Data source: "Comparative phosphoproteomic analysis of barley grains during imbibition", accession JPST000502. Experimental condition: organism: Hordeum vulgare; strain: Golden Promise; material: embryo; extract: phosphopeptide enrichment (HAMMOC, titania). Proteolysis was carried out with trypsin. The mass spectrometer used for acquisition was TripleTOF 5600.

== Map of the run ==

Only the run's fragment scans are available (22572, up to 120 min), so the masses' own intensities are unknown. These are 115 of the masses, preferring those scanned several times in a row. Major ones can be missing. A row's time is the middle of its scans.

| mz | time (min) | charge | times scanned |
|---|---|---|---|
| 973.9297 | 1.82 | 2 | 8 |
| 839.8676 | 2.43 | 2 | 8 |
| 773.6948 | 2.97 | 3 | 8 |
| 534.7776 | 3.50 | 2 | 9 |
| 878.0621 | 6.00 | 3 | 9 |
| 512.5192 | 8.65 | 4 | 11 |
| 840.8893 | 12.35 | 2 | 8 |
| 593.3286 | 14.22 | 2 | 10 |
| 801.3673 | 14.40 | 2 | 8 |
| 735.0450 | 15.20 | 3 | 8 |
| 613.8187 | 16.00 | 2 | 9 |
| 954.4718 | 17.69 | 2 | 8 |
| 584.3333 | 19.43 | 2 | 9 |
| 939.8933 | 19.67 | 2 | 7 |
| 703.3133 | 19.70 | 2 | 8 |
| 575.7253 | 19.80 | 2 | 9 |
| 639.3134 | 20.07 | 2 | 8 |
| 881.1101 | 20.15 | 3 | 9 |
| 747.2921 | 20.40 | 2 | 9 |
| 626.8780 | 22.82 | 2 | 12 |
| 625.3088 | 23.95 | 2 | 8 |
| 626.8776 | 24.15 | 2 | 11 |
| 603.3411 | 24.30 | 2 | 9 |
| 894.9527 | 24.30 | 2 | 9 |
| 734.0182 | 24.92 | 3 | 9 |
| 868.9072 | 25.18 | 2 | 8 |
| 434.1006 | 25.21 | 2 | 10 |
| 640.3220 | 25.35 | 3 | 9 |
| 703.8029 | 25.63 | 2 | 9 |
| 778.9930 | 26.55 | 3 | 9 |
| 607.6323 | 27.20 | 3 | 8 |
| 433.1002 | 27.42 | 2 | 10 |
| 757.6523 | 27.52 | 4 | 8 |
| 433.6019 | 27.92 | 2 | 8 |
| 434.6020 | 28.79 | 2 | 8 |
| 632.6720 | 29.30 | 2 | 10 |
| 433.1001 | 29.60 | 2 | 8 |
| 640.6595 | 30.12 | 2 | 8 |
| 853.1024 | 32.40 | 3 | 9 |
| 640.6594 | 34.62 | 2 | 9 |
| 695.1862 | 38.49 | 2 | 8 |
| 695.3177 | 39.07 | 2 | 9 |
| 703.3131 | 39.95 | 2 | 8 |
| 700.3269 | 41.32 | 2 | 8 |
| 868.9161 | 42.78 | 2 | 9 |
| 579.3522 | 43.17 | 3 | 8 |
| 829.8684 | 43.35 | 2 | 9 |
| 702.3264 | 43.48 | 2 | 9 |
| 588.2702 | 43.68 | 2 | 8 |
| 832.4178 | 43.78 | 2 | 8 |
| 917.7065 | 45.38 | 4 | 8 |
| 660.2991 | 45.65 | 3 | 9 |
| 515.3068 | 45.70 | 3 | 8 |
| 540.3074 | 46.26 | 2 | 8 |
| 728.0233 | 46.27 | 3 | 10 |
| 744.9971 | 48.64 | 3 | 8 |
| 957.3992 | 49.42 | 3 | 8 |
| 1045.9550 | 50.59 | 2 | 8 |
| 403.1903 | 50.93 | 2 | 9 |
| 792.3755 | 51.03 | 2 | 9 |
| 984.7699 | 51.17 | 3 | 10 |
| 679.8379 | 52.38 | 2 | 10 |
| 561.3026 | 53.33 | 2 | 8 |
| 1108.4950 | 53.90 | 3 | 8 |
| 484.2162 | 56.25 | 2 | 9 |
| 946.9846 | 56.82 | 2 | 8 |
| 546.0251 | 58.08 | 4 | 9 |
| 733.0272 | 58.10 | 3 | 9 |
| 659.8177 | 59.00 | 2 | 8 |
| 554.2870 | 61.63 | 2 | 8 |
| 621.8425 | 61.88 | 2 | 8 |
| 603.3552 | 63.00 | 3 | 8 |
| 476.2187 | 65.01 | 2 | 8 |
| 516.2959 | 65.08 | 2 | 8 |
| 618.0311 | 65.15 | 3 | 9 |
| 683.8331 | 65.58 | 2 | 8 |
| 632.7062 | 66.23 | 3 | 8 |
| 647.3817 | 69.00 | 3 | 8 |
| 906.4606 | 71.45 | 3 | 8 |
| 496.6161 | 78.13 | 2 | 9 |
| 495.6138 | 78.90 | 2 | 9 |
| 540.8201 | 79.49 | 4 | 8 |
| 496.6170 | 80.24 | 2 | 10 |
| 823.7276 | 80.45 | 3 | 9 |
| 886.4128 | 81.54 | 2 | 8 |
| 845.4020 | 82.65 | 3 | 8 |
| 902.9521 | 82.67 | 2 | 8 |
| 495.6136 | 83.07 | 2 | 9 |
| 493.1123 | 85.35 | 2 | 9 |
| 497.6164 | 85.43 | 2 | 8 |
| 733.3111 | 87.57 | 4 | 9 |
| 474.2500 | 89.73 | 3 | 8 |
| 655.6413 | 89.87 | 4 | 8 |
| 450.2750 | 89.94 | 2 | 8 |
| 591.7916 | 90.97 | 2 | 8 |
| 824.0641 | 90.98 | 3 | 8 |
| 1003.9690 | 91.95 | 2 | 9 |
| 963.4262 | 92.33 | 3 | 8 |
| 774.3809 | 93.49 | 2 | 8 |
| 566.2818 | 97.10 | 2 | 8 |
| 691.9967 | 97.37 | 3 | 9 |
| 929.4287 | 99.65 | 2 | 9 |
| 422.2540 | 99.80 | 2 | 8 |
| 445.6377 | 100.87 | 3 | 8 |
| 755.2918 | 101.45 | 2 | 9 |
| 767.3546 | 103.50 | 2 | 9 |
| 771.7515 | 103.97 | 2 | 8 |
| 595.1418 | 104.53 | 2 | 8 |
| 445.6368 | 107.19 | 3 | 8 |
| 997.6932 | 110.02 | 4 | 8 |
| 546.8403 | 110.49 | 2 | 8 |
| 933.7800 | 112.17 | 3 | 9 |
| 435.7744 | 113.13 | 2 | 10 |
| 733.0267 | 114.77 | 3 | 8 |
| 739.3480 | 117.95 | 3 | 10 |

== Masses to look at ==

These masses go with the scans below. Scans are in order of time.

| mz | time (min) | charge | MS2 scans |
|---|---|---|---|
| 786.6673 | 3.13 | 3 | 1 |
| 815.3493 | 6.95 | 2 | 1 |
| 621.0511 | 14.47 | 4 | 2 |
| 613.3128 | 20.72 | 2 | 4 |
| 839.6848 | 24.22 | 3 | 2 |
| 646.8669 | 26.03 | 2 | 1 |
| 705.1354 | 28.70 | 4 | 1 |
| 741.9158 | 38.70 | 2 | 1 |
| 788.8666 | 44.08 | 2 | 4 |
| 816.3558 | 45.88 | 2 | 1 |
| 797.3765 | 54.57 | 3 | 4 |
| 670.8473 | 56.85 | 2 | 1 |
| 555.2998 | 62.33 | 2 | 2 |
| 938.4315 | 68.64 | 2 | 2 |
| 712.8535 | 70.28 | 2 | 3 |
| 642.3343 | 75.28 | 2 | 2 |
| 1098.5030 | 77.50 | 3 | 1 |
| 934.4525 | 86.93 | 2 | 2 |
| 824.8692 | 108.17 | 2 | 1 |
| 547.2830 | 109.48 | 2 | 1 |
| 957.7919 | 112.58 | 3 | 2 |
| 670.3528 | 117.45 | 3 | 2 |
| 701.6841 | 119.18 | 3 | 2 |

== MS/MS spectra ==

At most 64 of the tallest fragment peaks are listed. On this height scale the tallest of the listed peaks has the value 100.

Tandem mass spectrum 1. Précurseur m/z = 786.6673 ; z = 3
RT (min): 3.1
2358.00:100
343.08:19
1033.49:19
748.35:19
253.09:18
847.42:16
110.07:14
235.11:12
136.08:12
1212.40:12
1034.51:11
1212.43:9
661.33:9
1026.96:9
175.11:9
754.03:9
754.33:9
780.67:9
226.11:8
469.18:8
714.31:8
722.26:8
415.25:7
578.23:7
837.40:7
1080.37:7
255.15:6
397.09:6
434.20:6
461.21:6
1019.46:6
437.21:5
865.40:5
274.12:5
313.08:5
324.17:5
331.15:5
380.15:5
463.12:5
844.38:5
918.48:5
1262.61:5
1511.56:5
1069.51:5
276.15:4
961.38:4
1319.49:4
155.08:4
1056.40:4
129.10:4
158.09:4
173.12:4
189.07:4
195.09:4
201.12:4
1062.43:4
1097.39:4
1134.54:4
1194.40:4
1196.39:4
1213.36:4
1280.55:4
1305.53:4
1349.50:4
Match: DHSEHDSDSSDIDAVSHFTEK
Reliability: high, 90%
Peak labels: 276.15 y_2, 661.33 y_5, 748.35 y_6, 847.42 y_7, 918.48 y_8, 1033.49 y_9, 253.09 b_2, 1097.39 b_10, 1212.40 b_11, 1511.56 b_14, 129.10 y_1-H2O, 1194.40 b_11-H2O, 780.67 precursor-H2O^3+, 110.07 imm(H)

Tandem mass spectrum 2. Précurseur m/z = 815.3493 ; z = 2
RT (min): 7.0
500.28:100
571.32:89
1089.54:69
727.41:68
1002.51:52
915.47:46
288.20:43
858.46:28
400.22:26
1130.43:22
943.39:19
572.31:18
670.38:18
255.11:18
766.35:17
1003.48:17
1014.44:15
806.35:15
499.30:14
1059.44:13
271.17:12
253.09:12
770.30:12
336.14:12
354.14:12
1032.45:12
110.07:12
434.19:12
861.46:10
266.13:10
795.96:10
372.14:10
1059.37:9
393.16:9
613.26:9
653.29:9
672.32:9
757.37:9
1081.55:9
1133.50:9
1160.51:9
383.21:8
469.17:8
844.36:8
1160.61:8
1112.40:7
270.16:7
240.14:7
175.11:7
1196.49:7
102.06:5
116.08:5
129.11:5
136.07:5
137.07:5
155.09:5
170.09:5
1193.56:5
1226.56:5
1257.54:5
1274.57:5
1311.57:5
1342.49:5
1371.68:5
Match: TSS(ph)NASSGMGVAPDIR
Reliability: low, 60%
Competing matches: TS(ph)SNASSGMGVAPDIR [very low, 25%]; T(ph)SSNASSGMGVAPDIR [very low, 10%]
Peak labels under the best match: 288.20 y_2, 500.28 y_4, 571.32 y_5, 670.38 y_6, 727.41 y_7, 858.46 y_8, 915.47 y_9, 1002.51 y_10, 1089.54 y_11, 1130.43 b_12, 1342.49 b_14, 271.17 y_2-NH3, 672.32 y_14-H3PO4^2+, 1032.45 b_12-H3PO4, 1112.40 b_12-H2O, 766.35 precursor-H3PO4^2+, 806.35 precursor-H2O^2+

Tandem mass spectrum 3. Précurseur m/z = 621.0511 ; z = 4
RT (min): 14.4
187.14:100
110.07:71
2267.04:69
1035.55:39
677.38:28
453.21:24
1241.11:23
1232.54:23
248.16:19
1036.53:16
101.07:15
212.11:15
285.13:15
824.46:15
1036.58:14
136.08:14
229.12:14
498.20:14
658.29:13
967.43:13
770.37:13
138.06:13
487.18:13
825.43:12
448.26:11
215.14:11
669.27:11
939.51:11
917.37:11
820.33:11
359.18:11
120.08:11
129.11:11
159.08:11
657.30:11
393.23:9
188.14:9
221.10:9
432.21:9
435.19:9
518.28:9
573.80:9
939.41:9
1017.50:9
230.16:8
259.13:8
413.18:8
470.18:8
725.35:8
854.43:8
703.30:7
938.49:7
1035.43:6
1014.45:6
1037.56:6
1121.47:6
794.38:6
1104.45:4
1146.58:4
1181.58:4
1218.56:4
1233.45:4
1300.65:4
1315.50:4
Match: TLDTVHHDDFHQPNFGTASITK
Reliability: high, 90%
Peak labels: 248.16 y_2, 677.38 y_7, 824.46 y_8, 938.49 y_9, 1035.55 y_10, 518.28 y_10^2+, 1300.65 y_12, 2267.04 y_20, 215.14 b_2, 1146.58 y_11-NH3, 573.80 y_11-NH3^2+, 1181.58 y_21-H2O^2+, 187.14 a_2, 285.13 internal FH, 453.21 internal DTVH, 110.07 imm(H), 120.08 imm(F)

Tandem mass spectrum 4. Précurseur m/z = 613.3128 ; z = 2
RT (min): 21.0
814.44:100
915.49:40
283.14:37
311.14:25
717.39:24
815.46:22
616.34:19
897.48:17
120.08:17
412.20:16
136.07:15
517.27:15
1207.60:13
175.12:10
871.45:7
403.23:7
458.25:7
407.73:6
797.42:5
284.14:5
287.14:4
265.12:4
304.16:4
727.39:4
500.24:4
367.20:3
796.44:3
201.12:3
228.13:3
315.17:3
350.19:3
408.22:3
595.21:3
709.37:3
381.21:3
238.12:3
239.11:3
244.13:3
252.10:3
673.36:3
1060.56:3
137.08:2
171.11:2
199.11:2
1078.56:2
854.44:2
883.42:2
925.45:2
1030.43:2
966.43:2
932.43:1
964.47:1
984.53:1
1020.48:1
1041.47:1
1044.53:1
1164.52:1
Match: FYTPTVNVER
Reliability: very high, 99%
Peak labels: 175.12 y_1, 304.16 y_2, 403.23 y_3, 517.27 y_4, 616.34 y_5, 717.39 y_6, 814.44 y_7, 407.73 y_7^2+, 915.49 y_8, 458.25 y_8^2+, 1078.56 y_9, 311.14 b_2, 287.14 y_2-NH3, 500.24 y_4-NH3, 350.19 y_6-H2O^2+, 796.44 y_7-H2O, 797.42 y_7-NH3, 897.48 y_8-H2O, 1060.56 y_9-H2O, 283.14 a_2, 171.11 internal TP-CO, 199.11 internal TP, 265.12 internal YT, 315.17 internal TVN, 120.08 imm(F), 136.07 imm(Y), 137.08 imm(Y) 13C

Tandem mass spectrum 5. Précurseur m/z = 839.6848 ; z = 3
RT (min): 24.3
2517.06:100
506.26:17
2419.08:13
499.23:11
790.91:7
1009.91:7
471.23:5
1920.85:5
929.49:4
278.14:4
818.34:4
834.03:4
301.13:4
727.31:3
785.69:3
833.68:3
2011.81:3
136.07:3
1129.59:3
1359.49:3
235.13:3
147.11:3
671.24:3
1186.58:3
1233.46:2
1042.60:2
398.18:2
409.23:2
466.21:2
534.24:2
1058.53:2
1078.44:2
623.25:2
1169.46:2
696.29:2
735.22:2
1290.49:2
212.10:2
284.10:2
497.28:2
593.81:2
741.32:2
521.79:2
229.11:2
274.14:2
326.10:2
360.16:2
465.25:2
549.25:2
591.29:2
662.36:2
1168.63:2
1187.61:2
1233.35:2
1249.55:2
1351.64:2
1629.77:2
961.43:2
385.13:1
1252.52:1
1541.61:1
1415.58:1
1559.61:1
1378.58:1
Match: TPYHPMM(ox)DEDGSLS(ph)PTRPFDK
Reliability: high, 95%
Competing matches: TPYHPMM(ox)DEDGSLSPT(ph)RPFDK [very low, 5%]
Peak labels under the best match: 147.11 y_1, 506.26 y_4, 662.36 y_5, 1009.91 y_17^2+, 1078.44 y_18^2+, 499.23 b_4, 727.31 b_6, 1233.46 b_10, 1290.49 b_11, 2011.81 b_17, 929.49 y_8-H3PO4, 465.25 y_8-H3PO4^2+, 521.79 y_9-H3PO4^2+, 1129.59 y_10-H3PO4, 593.81 y_11-H3PO4^2+, 1920.85 y_17-H3PO4, 1169.46 b_10-CH4SO, 1359.49 b_12-H2O, 1559.61 b_14-H3PO4, 833.68 precursor-H2O^3+, 834.03 precursor-NH3^3+, 2517.06 precursor, 136.07 imm(Y)

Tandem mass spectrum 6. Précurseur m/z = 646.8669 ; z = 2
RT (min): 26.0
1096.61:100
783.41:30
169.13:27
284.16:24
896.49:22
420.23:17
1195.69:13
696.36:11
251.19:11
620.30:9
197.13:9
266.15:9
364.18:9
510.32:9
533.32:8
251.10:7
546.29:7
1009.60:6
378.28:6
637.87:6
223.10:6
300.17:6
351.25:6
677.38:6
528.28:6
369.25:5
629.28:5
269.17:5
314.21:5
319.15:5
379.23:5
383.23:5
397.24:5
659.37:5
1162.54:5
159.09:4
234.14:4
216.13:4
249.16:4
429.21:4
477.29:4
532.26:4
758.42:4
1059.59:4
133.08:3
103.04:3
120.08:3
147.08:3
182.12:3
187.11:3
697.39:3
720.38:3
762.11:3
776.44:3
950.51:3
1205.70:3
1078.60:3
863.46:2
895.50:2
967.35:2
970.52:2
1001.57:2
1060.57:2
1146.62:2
Match: PVSLLSYLWSK
Reliability: very high, 99%
Peak labels: 234.14 y_2, 420.23 y_3, 533.32 y_4, 696.36 y_5, 783.41 y_6, 896.49 y_7, 1096.61 y_9, 1195.69 y_10, 197.13 b_2, 284.16 b_3, 397.24 b_4, 510.32 b_5, 1059.59 b_9, 1146.62 b_10, 216.13 y_2-H2O, 1078.60 y_9-H2O, 266.15 b_3-H2O, 379.23 b_4-H2O, 169.13 a_2, 369.25 a_4, 637.87 precursor-H2O^2+, 187.11 internal VS, 300.17 internal LW, 314.21 internal SLL, 364.18 internal LSY

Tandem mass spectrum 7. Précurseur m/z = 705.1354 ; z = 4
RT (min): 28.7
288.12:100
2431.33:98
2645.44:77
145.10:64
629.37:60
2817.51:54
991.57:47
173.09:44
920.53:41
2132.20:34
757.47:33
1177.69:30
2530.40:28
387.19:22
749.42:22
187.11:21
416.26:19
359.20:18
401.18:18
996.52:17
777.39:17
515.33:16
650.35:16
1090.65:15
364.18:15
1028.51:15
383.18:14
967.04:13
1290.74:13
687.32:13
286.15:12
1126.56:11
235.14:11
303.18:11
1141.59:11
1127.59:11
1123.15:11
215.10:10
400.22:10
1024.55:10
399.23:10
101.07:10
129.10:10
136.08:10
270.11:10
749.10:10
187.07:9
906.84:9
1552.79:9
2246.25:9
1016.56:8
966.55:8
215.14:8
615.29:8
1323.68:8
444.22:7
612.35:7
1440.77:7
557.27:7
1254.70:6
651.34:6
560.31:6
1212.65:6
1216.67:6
Match: TADVGELTVEERNLLSVAYKNVIGAR
Reliability: very high, 99%
Peak labels: 303.18 y_3, 416.26 y_4, 515.33 y_5, 629.37 y_6, 757.47 y_7, 920.53 y_8, 991.57 y_9, 1090.65 y_10, 1177.69 y_11, 1290.74 y_12, 966.55 y_17^2+, 2132.20 y_19, 1123.15 y_20^2+, 749.10 y_20^3+, 2431.33 y_22, 2530.40 y_23, 2645.44 y_24, 173.09 b_2, 288.12 b_3, 387.19 b_4, 286.15 y_3-NH3, 399.23 y_4-NH3, 612.35 y_6-NH3, 270.11 b_3-H2O, 145.10 a_2, 2817.51 precursor, 187.07 internal AD, 187.11 internal SV, 215.10 internal DV, 136.08 imm(Y)

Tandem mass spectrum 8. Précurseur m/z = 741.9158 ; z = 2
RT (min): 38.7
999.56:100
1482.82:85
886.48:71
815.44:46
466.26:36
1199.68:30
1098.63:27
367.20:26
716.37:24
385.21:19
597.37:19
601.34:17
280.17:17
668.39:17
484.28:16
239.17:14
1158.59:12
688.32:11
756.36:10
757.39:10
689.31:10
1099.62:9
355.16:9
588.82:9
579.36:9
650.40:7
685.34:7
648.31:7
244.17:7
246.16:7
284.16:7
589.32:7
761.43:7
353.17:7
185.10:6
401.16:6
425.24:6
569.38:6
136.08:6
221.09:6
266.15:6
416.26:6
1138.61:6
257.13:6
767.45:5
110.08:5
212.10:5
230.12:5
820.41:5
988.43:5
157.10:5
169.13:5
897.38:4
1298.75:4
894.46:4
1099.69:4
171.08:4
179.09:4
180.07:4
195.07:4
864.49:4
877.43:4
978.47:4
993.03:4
Match: SPVTVLAVDNAAVAR
Reliability: very high, 99%
Peak labels: 416.26 y_4, 601.34 y_6, 716.37 y_7, 815.44 y_8, 886.48 y_9, 999.56 y_10, 1098.63 y_11, 1199.68 y_12, 1298.75 y_13, 284.16 b_3, 385.21 b_4, 484.28 b_5, 597.37 b_6, 668.39 b_7, 1138.61 b_12, 266.15 b_3-H2O, 367.20 b_4-H2O, 466.26 b_5-H2O, 864.49 b_9-H2O, 157.10 a_2, 257.13 internal NAA

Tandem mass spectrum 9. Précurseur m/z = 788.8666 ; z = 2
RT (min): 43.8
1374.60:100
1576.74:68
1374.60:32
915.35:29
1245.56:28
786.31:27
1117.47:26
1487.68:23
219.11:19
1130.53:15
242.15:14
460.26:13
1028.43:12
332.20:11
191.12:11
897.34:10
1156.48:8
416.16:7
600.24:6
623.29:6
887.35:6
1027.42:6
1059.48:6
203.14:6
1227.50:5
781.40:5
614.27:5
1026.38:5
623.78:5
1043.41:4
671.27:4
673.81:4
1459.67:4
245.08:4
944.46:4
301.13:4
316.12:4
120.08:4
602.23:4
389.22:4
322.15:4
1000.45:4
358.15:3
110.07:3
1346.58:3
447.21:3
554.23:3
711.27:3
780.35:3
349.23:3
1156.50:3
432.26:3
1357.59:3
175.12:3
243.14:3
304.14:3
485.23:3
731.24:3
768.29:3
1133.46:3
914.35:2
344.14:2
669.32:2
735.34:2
Match: AFLQPSHYDADEIA
Reliability: very high, 99%
Peak labels: 203.14 y_2, 447.21 y_4, 1117.47 y_10, 219.11 b_2, 332.20 b_3, 460.26 b_4, 781.40 b_7, 944.46 b_8, 1059.48 b_9, 1130.53 b_10, 1245.56 b_11, 623.29 b_11^2+, 1374.60 b_12, 1487.68 b_13, 614.27 b_11-H2O^2+, 1357.59 b_12-NH3, 735.34 b_13-H2O^2+, 191.12 a_2, 780.35 precursor-NH3^2+, 1576.74 precursor, 242.15 internal LQ, 243.14 internal EI, 301.13 internal HY, 389.22 internal FLQ, 600.24 internal PSHYD, 110.07 imm(H), 120.08 imm(F)

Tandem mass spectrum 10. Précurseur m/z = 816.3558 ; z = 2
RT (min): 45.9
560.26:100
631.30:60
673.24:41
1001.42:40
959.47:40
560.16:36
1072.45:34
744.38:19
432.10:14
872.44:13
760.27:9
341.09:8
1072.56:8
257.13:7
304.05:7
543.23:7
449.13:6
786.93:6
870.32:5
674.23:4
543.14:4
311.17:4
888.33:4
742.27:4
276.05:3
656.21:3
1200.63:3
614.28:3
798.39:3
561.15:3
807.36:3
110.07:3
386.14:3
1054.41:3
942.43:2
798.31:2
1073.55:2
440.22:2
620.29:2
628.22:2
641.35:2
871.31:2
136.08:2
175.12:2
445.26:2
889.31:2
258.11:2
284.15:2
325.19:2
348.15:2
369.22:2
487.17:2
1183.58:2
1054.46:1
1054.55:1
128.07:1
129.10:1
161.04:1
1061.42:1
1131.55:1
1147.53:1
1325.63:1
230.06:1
Match: C(cam)C(cam)Q(-nh3)QLSQIAPQC(cam)R
Reliability: low, 60%
Competing matches: C(cam)C(cam)QQ(-nh3)LSQIAPQC(cam)R [very low, 15%]; anything else [very low, 25%]
Peak labels under the best match: 175.12 y_1, 560.26 y_4, 631.30 y_5, 744.38 y_6, 872.44 y_7, 959.47 y_8, 1072.56 y_9, 1200.63 y_10, 432.10 b_3, 560.16 b_4, 673.24 b_5, 760.27 b_6, 888.33 b_7, 1001.42 b_8, 1072.45 b_9, 543.23 y_4-NH3, 614.28 y_5-NH3, 942.43 y_8-NH3, 1054.55 y_9-H2O, 1183.58 y_10-NH3, 543.14 b_4-NH3, 656.21 b_5-NH3, 742.27 b_6-H2O, 870.32 b_7-H2O, 871.31 b_7-NH3, 1054.46 b_9-H2O, 807.36 precursor-H2O^2+

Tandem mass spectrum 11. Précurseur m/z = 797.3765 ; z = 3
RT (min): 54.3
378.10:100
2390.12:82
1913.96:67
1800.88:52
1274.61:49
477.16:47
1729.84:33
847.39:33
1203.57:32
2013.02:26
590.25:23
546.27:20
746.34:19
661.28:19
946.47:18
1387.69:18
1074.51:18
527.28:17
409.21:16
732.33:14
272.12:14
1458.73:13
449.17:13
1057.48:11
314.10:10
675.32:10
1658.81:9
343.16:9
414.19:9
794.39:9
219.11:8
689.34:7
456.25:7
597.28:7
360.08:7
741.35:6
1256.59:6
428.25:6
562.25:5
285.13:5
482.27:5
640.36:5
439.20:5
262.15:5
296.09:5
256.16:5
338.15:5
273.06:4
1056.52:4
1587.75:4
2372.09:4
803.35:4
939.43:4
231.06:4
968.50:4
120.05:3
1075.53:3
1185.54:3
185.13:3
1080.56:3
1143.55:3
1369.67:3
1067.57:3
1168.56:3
Match: DDM(ox)VLAAAEALAEQVTAEHFDK
Reliability: very high, 99%
Peak labels: 409.21 y_3, 546.27 y_4, 675.32 y_5, 338.15 y_5^2+, 746.34 y_6, 847.39 y_7, 946.47 y_8, 1074.51 y_9, 1203.57 y_10, 1274.61 y_11, 1387.69 y_12, 1458.73 y_13, 1587.75 y_14, 794.39 y_14^2+, 1658.81 y_15, 1729.84 y_16, 1800.88 y_17, 1913.96 y_18, 2013.02 y_19, 1080.56 y_20^2+, 378.10 b_3, 477.16 b_4, 590.25 b_5, 661.28 b_6, 732.33 b_7, 803.35 b_8, 1056.52 y_9-H2O, 1057.48 y_9-NH3, 1185.54 y_10-H2O, 1256.59 y_11-H2O, 1369.67 y_12-H2O, 314.10 b_3-CH4SO, 360.08 b_3-H2O, 449.17 a_4, 2390.12 precursor, 185.13 internal LA, 272.12 internal AAE, 285.13 internal HF, 343.16 internal AAAE, 439.20 internal TAEH

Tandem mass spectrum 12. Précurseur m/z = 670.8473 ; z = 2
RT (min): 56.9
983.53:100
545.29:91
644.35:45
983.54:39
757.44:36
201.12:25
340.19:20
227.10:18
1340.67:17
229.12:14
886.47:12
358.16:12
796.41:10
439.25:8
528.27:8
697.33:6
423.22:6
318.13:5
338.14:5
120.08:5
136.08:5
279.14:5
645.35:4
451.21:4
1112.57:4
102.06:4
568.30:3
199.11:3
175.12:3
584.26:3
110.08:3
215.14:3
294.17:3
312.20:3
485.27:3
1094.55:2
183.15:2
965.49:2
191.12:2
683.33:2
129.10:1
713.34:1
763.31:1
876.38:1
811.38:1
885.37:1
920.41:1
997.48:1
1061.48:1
Match: DIEPEIVPLC(cam)R
Reliability: very high, 99%
Peak labels: 175.12 y_1, 545.29 y_4, 644.35 y_5, 757.44 y_6, 886.47 y_7, 983.53 y_8, 1112.57 y_9, 229.12 b_2, 358.16 b_3, 584.26 b_5, 697.33 b_6, 796.41 b_7, 318.13 y_2-NH3, 528.27 y_4-NH3, 1094.55 y_9-H2O, 201.12 a_2, 227.10 internal EP, 439.25 internal PEIV, 102.06 imm(E)

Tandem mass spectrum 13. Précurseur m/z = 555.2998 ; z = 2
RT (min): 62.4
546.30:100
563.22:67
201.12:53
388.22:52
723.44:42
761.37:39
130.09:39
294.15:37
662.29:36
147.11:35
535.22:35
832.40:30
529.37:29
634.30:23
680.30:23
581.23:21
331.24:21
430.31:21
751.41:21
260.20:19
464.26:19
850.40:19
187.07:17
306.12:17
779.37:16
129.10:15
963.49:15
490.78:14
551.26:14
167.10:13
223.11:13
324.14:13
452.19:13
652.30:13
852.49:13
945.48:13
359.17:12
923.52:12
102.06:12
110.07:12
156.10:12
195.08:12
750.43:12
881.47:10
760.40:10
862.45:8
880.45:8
Match: EGAEGHVVALK
Reliability: very high, 99%
Peak labels: 147.11 y_1, 260.20 y_2, 331.24 y_3, 430.31 y_4, 529.37 y_5, 723.44 y_7, 852.49 y_8, 923.52 y_9, 490.78 y_10^2+, 187.07 b_2, 581.23 b_6, 680.30 b_7, 779.37 b_8, 850.40 b_9, 963.49 b_10, 129.10 y_1-H2O, 130.09 y_1-NH3, 563.22 b_6-H2O, 662.29 b_7-H2O, 761.37 b_8-H2O, 832.40 b_9-H2O, 945.48 b_10-H2O, 546.30 precursor-H2O^2+, 294.15 internal GHV, 110.07 imm(H)

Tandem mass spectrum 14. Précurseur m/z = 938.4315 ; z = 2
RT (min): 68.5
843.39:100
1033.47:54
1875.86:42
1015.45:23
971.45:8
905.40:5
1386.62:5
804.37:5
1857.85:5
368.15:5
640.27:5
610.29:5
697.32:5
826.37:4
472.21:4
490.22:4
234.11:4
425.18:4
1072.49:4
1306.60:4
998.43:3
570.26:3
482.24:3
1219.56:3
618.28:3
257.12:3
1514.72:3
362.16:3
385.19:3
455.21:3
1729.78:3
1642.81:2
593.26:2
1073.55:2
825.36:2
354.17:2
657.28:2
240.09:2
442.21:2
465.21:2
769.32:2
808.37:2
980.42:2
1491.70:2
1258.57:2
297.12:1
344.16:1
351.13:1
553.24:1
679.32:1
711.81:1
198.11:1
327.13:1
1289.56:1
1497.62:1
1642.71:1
Match: QQQGQSFTQPQQQQSQ
Reliability: very high, 99%
Peak labels: 234.11 y_2, 362.16 y_3, 490.22 y_4, 618.28 y_5, 843.39 y_7, 971.45 y_8, 1072.49 y_9, 1219.56 y_10, 1306.60 y_11, 1491.70 y_13, 257.12 b_2, 442.21 b_4, 570.26 b_5, 657.28 b_6, 804.37 b_7, 905.40 b_8, 1033.47 b_9, 1258.57 b_11, 1386.62 b_12, 1514.72 b_13, 1729.78 b_15, 344.16 y_3-H2O, 472.21 y_4-H2O, 825.36 y_7-H2O, 826.37 y_7-NH3, 1289.56 y_11-NH3, 240.09 b_2-NH3, 368.15 b_3-NH3, 425.18 b_4-NH3, 553.24 b_5-NH3, 640.27 b_6-NH3, 1015.45 b_9-H2O, 697.32 internal PQQQQS

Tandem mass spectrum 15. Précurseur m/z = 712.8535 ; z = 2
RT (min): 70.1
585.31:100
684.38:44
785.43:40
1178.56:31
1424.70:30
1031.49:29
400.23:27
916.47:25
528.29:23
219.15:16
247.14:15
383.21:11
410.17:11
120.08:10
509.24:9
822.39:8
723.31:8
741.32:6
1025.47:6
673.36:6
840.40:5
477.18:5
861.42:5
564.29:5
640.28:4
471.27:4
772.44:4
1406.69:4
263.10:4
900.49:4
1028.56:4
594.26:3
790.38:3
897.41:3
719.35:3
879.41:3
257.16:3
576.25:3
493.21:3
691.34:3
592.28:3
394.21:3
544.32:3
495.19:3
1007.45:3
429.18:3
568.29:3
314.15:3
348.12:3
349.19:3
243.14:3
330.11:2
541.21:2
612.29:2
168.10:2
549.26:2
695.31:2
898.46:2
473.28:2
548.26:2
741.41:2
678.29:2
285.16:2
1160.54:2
Match: VFFDMTVGGAPAGR
Reliability: very high, 99%
Peak labels: 400.23 y_4, 471.27 y_5, 528.29 y_6, 585.31 y_7, 684.38 y_8, 785.43 y_9, 916.47 y_10, 1031.49 y_11, 1178.56 y_12, 247.14 b_2, 394.21 b_3, 509.24 b_4, 640.28 b_5, 741.32 b_6, 840.40 b_7, 897.41 b_8, 1025.47 b_10, 383.21 y_4-NH3, 568.29 y_7-NH3, 898.46 y_10-H2O, 1160.54 y_12-H2O, 723.31 b_6-H2O, 822.39 b_7-H2O, 879.41 b_8-H2O, 1007.45 b_10-H2O, 219.15 a_2, 612.29 a_5, 1424.70 precursor, 263.10 internal FD, 285.16 internal VGGA, 330.11 internal DMT-H2O, 348.12 internal DMT, 410.17 internal FFD, 495.19 internal FDMT, 541.21 internal FFDM, 120.08 imm(F)

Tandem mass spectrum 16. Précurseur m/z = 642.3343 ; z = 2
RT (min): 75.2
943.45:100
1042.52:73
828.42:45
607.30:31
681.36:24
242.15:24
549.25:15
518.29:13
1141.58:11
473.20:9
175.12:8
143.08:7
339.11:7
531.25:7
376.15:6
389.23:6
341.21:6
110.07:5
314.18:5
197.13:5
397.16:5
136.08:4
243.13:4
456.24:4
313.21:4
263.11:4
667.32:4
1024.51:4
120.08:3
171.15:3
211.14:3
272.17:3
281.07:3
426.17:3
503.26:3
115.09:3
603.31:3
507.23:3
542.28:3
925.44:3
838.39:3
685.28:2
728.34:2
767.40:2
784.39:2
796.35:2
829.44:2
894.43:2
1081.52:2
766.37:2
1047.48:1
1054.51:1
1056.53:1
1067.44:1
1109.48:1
Match: AAVVDFYETLR
Reliability: very high, 99%
Peak labels: 175.12 y_1, 518.29 y_4, 681.36 y_5, 828.42 y_6, 943.45 y_7, 1042.52 y_8, 1141.58 y_9, 143.08 b_2, 242.15 b_3, 341.21 b_4, 456.24 b_5, 603.31 b_6, 766.37 b_7, 925.44 y_7-H2O, 1024.51 y_8-H2O, 115.09 a_2, 426.17 internal DFY, 136.08 imm(Y)

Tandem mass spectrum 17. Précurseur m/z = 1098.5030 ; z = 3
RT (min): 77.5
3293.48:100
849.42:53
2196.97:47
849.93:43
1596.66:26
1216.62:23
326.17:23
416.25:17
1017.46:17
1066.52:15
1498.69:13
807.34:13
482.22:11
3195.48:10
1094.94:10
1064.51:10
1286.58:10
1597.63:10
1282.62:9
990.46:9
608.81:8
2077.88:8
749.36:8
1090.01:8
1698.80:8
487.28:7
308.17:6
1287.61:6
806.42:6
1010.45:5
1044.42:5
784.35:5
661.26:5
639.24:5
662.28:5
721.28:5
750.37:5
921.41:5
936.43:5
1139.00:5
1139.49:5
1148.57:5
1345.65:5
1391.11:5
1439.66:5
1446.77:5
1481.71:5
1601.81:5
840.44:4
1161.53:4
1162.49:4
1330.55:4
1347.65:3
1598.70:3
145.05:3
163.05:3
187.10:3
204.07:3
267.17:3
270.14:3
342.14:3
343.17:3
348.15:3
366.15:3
Match: APHNEEEPISLS(ph)PDPPGTEPEQIDFAPATK
Reliability: moderate, 80%
Competing matches: APHNEEEPIS(ph)LSPDPPGTEPEQIDFAPATK [very low, 10%]
Peak labels under the best match: 416.25 y_4, 487.28 y_5, 1216.62 y_11, 608.81 y_11^2+, 1345.65 y_12, 849.42 y_16^2+, 1139.00 y_21^2+, 807.34 b_7, 1017.46 b_9, 1596.66 b_14, 2077.88 b_19, 1330.55 b_24^2+, 1090.01 y_21-H3PO4^2+, 661.26 b_6-NH3, 1286.58 b_12-H3PO4, 1498.69 b_14-H3PO4, 990.46 b_19-H3PO4^2+, 3293.48 precursor, 482.22 internal PPGTE

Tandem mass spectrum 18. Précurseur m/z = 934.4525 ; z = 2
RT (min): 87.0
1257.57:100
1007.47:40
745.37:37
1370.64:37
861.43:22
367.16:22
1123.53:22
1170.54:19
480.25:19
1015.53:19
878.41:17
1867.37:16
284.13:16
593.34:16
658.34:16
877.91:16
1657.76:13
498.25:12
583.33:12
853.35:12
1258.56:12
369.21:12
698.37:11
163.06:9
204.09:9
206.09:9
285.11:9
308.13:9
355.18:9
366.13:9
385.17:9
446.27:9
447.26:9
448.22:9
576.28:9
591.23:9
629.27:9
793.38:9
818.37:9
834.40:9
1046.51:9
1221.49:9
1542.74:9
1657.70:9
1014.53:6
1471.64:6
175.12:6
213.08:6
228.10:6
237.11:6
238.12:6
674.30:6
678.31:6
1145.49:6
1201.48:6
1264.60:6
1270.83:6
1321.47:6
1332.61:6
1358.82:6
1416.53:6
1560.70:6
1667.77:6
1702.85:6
Match: LPDATLSYFDSPDGELK
Reliability: very high, 99%
Peak labels: 446.27 y_4, 658.34 y_6, 745.37 y_7, 1007.47 y_9, 1170.54 y_10, 1257.57 y_11, 1370.64 y_12, 1542.74 y_14, 1657.76 y_15, 877.91 y_16^2+, 498.25 b_5, 698.37 b_7, 861.43 b_8, 1123.53 b_10, 480.25 b_5-H2O, 385.17 internal PDAT

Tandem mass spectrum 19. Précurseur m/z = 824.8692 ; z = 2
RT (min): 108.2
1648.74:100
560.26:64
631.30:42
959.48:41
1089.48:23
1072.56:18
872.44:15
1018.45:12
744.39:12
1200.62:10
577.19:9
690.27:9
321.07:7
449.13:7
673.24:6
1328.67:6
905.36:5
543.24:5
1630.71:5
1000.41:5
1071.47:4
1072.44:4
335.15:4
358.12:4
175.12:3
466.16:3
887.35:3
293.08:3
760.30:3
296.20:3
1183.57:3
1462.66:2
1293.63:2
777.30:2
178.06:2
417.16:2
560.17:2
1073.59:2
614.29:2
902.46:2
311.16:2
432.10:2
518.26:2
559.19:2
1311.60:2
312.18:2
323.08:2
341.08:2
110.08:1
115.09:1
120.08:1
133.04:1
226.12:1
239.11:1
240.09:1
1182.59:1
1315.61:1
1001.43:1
Match: C(cam)C(cam)QQLSQIAPQC(cam)R
Reliability: very high, 99%
Peak labels: 175.12 y_1, 335.15 y_2, 560.26 y_4, 631.30 y_5, 744.39 y_6, 872.44 y_7, 959.48 y_8, 1072.56 y_9, 1200.62 y_10, 1328.67 y_11, 321.07 b_2, 449.13 b_3, 577.19 b_4, 690.27 b_5, 777.30 b_6, 905.36 b_7, 1018.45 b_8, 1089.48 b_9, 543.24 y_4-NH3, 1182.59 y_10-H2O, 432.10 b_3-NH3, 559.19 b_4-H2O, 560.17 b_4-NH3, 673.24 b_5-NH3, 887.35 b_7-H2O, 1001.43 b_8-NH3, 1071.47 b_9-H2O, 1072.44 b_9-NH3, 133.04 a_1, 293.08 a_2, 1648.74 precursor

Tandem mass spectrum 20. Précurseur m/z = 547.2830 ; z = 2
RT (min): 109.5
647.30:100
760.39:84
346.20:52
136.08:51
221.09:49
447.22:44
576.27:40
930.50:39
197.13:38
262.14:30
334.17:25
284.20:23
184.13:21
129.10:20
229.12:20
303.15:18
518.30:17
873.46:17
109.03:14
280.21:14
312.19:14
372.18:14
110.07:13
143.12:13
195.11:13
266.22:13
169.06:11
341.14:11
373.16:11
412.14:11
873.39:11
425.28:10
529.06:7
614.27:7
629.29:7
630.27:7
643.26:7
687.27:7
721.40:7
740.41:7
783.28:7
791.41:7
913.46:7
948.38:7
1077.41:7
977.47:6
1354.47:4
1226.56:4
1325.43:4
Match: YGLLAEGQDK
Reliability: high, 90%
Peak labels: 262.14 y_2, 447.22 y_4, 576.27 y_5, 647.30 y_6, 760.39 y_7, 873.46 y_8, 930.50 y_9, 221.09 b_2, 334.17 b_3, 518.30 b_5, 372.18 y_3-H2O, 629.29 y_6-H2O, 630.27 y_6-NH3, 913.46 y_9-NH3, 284.20 internal GLL, 136.08 imm(Y)

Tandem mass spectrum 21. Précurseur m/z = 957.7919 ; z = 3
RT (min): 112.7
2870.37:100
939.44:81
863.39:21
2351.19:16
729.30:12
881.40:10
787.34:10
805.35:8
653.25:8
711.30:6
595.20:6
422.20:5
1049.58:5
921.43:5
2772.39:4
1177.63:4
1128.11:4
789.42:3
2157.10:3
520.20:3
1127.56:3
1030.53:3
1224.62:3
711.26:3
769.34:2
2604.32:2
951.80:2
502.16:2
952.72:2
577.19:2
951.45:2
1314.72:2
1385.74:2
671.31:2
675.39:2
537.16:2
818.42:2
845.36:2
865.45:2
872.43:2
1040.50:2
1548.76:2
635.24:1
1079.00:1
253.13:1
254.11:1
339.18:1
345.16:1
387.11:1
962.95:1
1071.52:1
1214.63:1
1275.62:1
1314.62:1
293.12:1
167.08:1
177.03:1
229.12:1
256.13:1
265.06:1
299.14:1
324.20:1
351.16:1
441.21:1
Match: APSPS(ph)PPPPASGAQYAHQFLNTALSQR at M+1
Reliability: moderate, 80%
Competing matches: APS(ph)PSPPPPASGAQYAHQFLNTALSQR at M+1 [very low, 10%]
Peak labels under the best match: 675.39 y_6, 789.42 y_7, 1049.58 y_9, 1177.63 y_10, 1385.74 y_12, 1030.53 y_19^2+, 2157.10 y_20, 1127.56 y_21^2+, 2351.19 y_22, 256.13 b_3, 865.45 y_15-H2O^2+, 2604.32 y_25-H3PO4, 422.20 b_5-H3PO4, 1224.62 b_14-H3PO4, 951.45 precursor-H2O^3+, 951.80 precursor-NH3^3+, 2870.37 precursor

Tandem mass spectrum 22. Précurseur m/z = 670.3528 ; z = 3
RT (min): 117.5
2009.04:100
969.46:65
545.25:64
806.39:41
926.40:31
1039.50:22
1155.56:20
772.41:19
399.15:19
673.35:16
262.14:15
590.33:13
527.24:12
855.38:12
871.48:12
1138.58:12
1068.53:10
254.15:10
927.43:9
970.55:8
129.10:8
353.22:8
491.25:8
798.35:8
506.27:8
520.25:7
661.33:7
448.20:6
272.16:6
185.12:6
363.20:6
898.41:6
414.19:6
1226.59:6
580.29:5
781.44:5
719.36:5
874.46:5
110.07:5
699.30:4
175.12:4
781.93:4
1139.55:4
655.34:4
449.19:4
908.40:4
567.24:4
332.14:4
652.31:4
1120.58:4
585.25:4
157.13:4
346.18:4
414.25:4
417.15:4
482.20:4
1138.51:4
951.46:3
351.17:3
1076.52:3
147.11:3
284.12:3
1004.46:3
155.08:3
Match: SMTQHNVGALVVVKPGEDK
Reliability: very high, 99%
Peak labels: 147.11 y_1, 262.14 y_2, 448.20 y_4, 545.25 y_5, 673.35 y_6, 772.41 y_7, 871.48 y_8, 970.55 y_9, 585.25 b_5, 699.30 b_6, 798.35 b_7, 855.38 b_8, 926.40 b_9, 1039.50 b_10, 520.25 b_10^2+, 1138.58 b_11, 781.44 b_15^2+, 874.46 b_17^2+, 129.10 y_1-H2O, 527.24 y_5-H2O, 655.34 y_6-H2O, 567.24 b_5-H2O, 284.12 b_5-H2O^2+, 908.40 b_9-H2O, 1120.58 b_11-H2O, 2009.04 precursor, 399.15 internal PGED

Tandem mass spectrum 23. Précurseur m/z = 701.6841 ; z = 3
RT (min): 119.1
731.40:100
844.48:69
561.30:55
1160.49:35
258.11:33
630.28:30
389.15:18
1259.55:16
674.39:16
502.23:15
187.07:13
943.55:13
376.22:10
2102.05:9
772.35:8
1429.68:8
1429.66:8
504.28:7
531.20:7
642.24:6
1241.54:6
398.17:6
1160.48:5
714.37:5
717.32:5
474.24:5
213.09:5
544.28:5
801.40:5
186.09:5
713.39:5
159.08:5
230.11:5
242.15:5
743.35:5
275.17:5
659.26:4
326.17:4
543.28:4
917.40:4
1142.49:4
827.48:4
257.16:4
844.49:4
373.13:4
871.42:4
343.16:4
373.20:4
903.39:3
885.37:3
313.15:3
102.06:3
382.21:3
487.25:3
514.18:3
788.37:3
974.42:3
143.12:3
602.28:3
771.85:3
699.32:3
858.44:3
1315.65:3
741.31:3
Match: DAAMLQSAENEVLGLGQTQK
Reliability: very high, 99%
Peak labels: 275.17 y_2, 376.22 y_3, 504.28 y_4, 561.30 y_5, 674.39 y_6, 731.40 y_7, 844.49 y_8, 943.55 y_9, 801.40 y_15^2+, 187.07 b_2, 258.11 b_3, 389.15 b_4, 502.23 b_5, 630.28 b_6, 717.32 b_7, 788.37 b_8, 917.40 b_9, 1160.49 b_11, 1259.55 b_12, 1429.66 b_14, 257.16 y_2-H2O, 487.25 y_4-NH3, 543.28 y_5-H2O, 544.28 y_5-NH3, 713.39 y_7-H2O, 714.37 y_7-NH3, 699.32 b_7-H2O, 1142.49 b_11-H2O, 1241.54 b_12-H2O, 159.08 a_2, 230.11 a_3, 186.09 internal GQ, 242.15 internal LQ, 343.16 internal NEV, 373.13 internal ENE

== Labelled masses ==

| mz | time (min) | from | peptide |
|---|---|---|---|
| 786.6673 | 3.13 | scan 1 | DHSEHDSDSSDIDAVSHFTEK |
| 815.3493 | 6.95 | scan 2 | TSS(ph)NASSGMGVAPDIR (site uncertain) |
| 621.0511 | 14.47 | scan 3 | TLDTVHHDDFHQPNFGTASITK |
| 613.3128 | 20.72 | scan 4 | FYTPTVNVER |
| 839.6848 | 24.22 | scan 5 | TPYHPMM(ox)DEDGSLS(ph)PTRPFDK (site uncertain) |
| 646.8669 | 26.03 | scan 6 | PVSLLSYLWSK |
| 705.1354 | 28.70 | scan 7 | TADVGELTVEERNLLSVAYKNVIGAR |
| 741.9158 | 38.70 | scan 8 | SPVTVLAVDNAAVAR |
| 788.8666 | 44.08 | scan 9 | AFLQPSHYDADEIA |
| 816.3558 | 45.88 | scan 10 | C(cam)C(cam)Q(-nh3)QLSQIAPQC(cam)R (uncertain) |
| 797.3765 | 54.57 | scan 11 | DDM(ox)VLAAAEALAEQVTAEHFDK |
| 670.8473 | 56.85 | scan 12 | DIEPEIVPLC(cam)R |
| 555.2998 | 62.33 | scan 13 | EGAEGHVVALK |
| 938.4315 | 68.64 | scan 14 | QQQGQSFTQPQQQQSQ |
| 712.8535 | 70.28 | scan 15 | VFFDMTVGGAPAGR |
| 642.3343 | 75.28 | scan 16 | AAVVDFYETLR |
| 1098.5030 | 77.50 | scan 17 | APHNEEEPISLS(ph)PDPPGTEPEQIDFAPATK (site uncertain) |
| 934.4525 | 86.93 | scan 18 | LPDATLSYFDSPDGELK |
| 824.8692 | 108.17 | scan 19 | C(cam)C(cam)QQLSQIAPQC(cam)R |
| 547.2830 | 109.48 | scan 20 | YGLLAEGQDK |
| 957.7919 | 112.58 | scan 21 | APSPS(ph)PPPPASGAQYAHQFLNTALSQR at M+1 (site uncertain) |
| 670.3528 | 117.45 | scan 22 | SMTQHNVGALVVVKPGEDK |
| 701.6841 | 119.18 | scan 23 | DAAMLQSAENEVLGLGQTQK |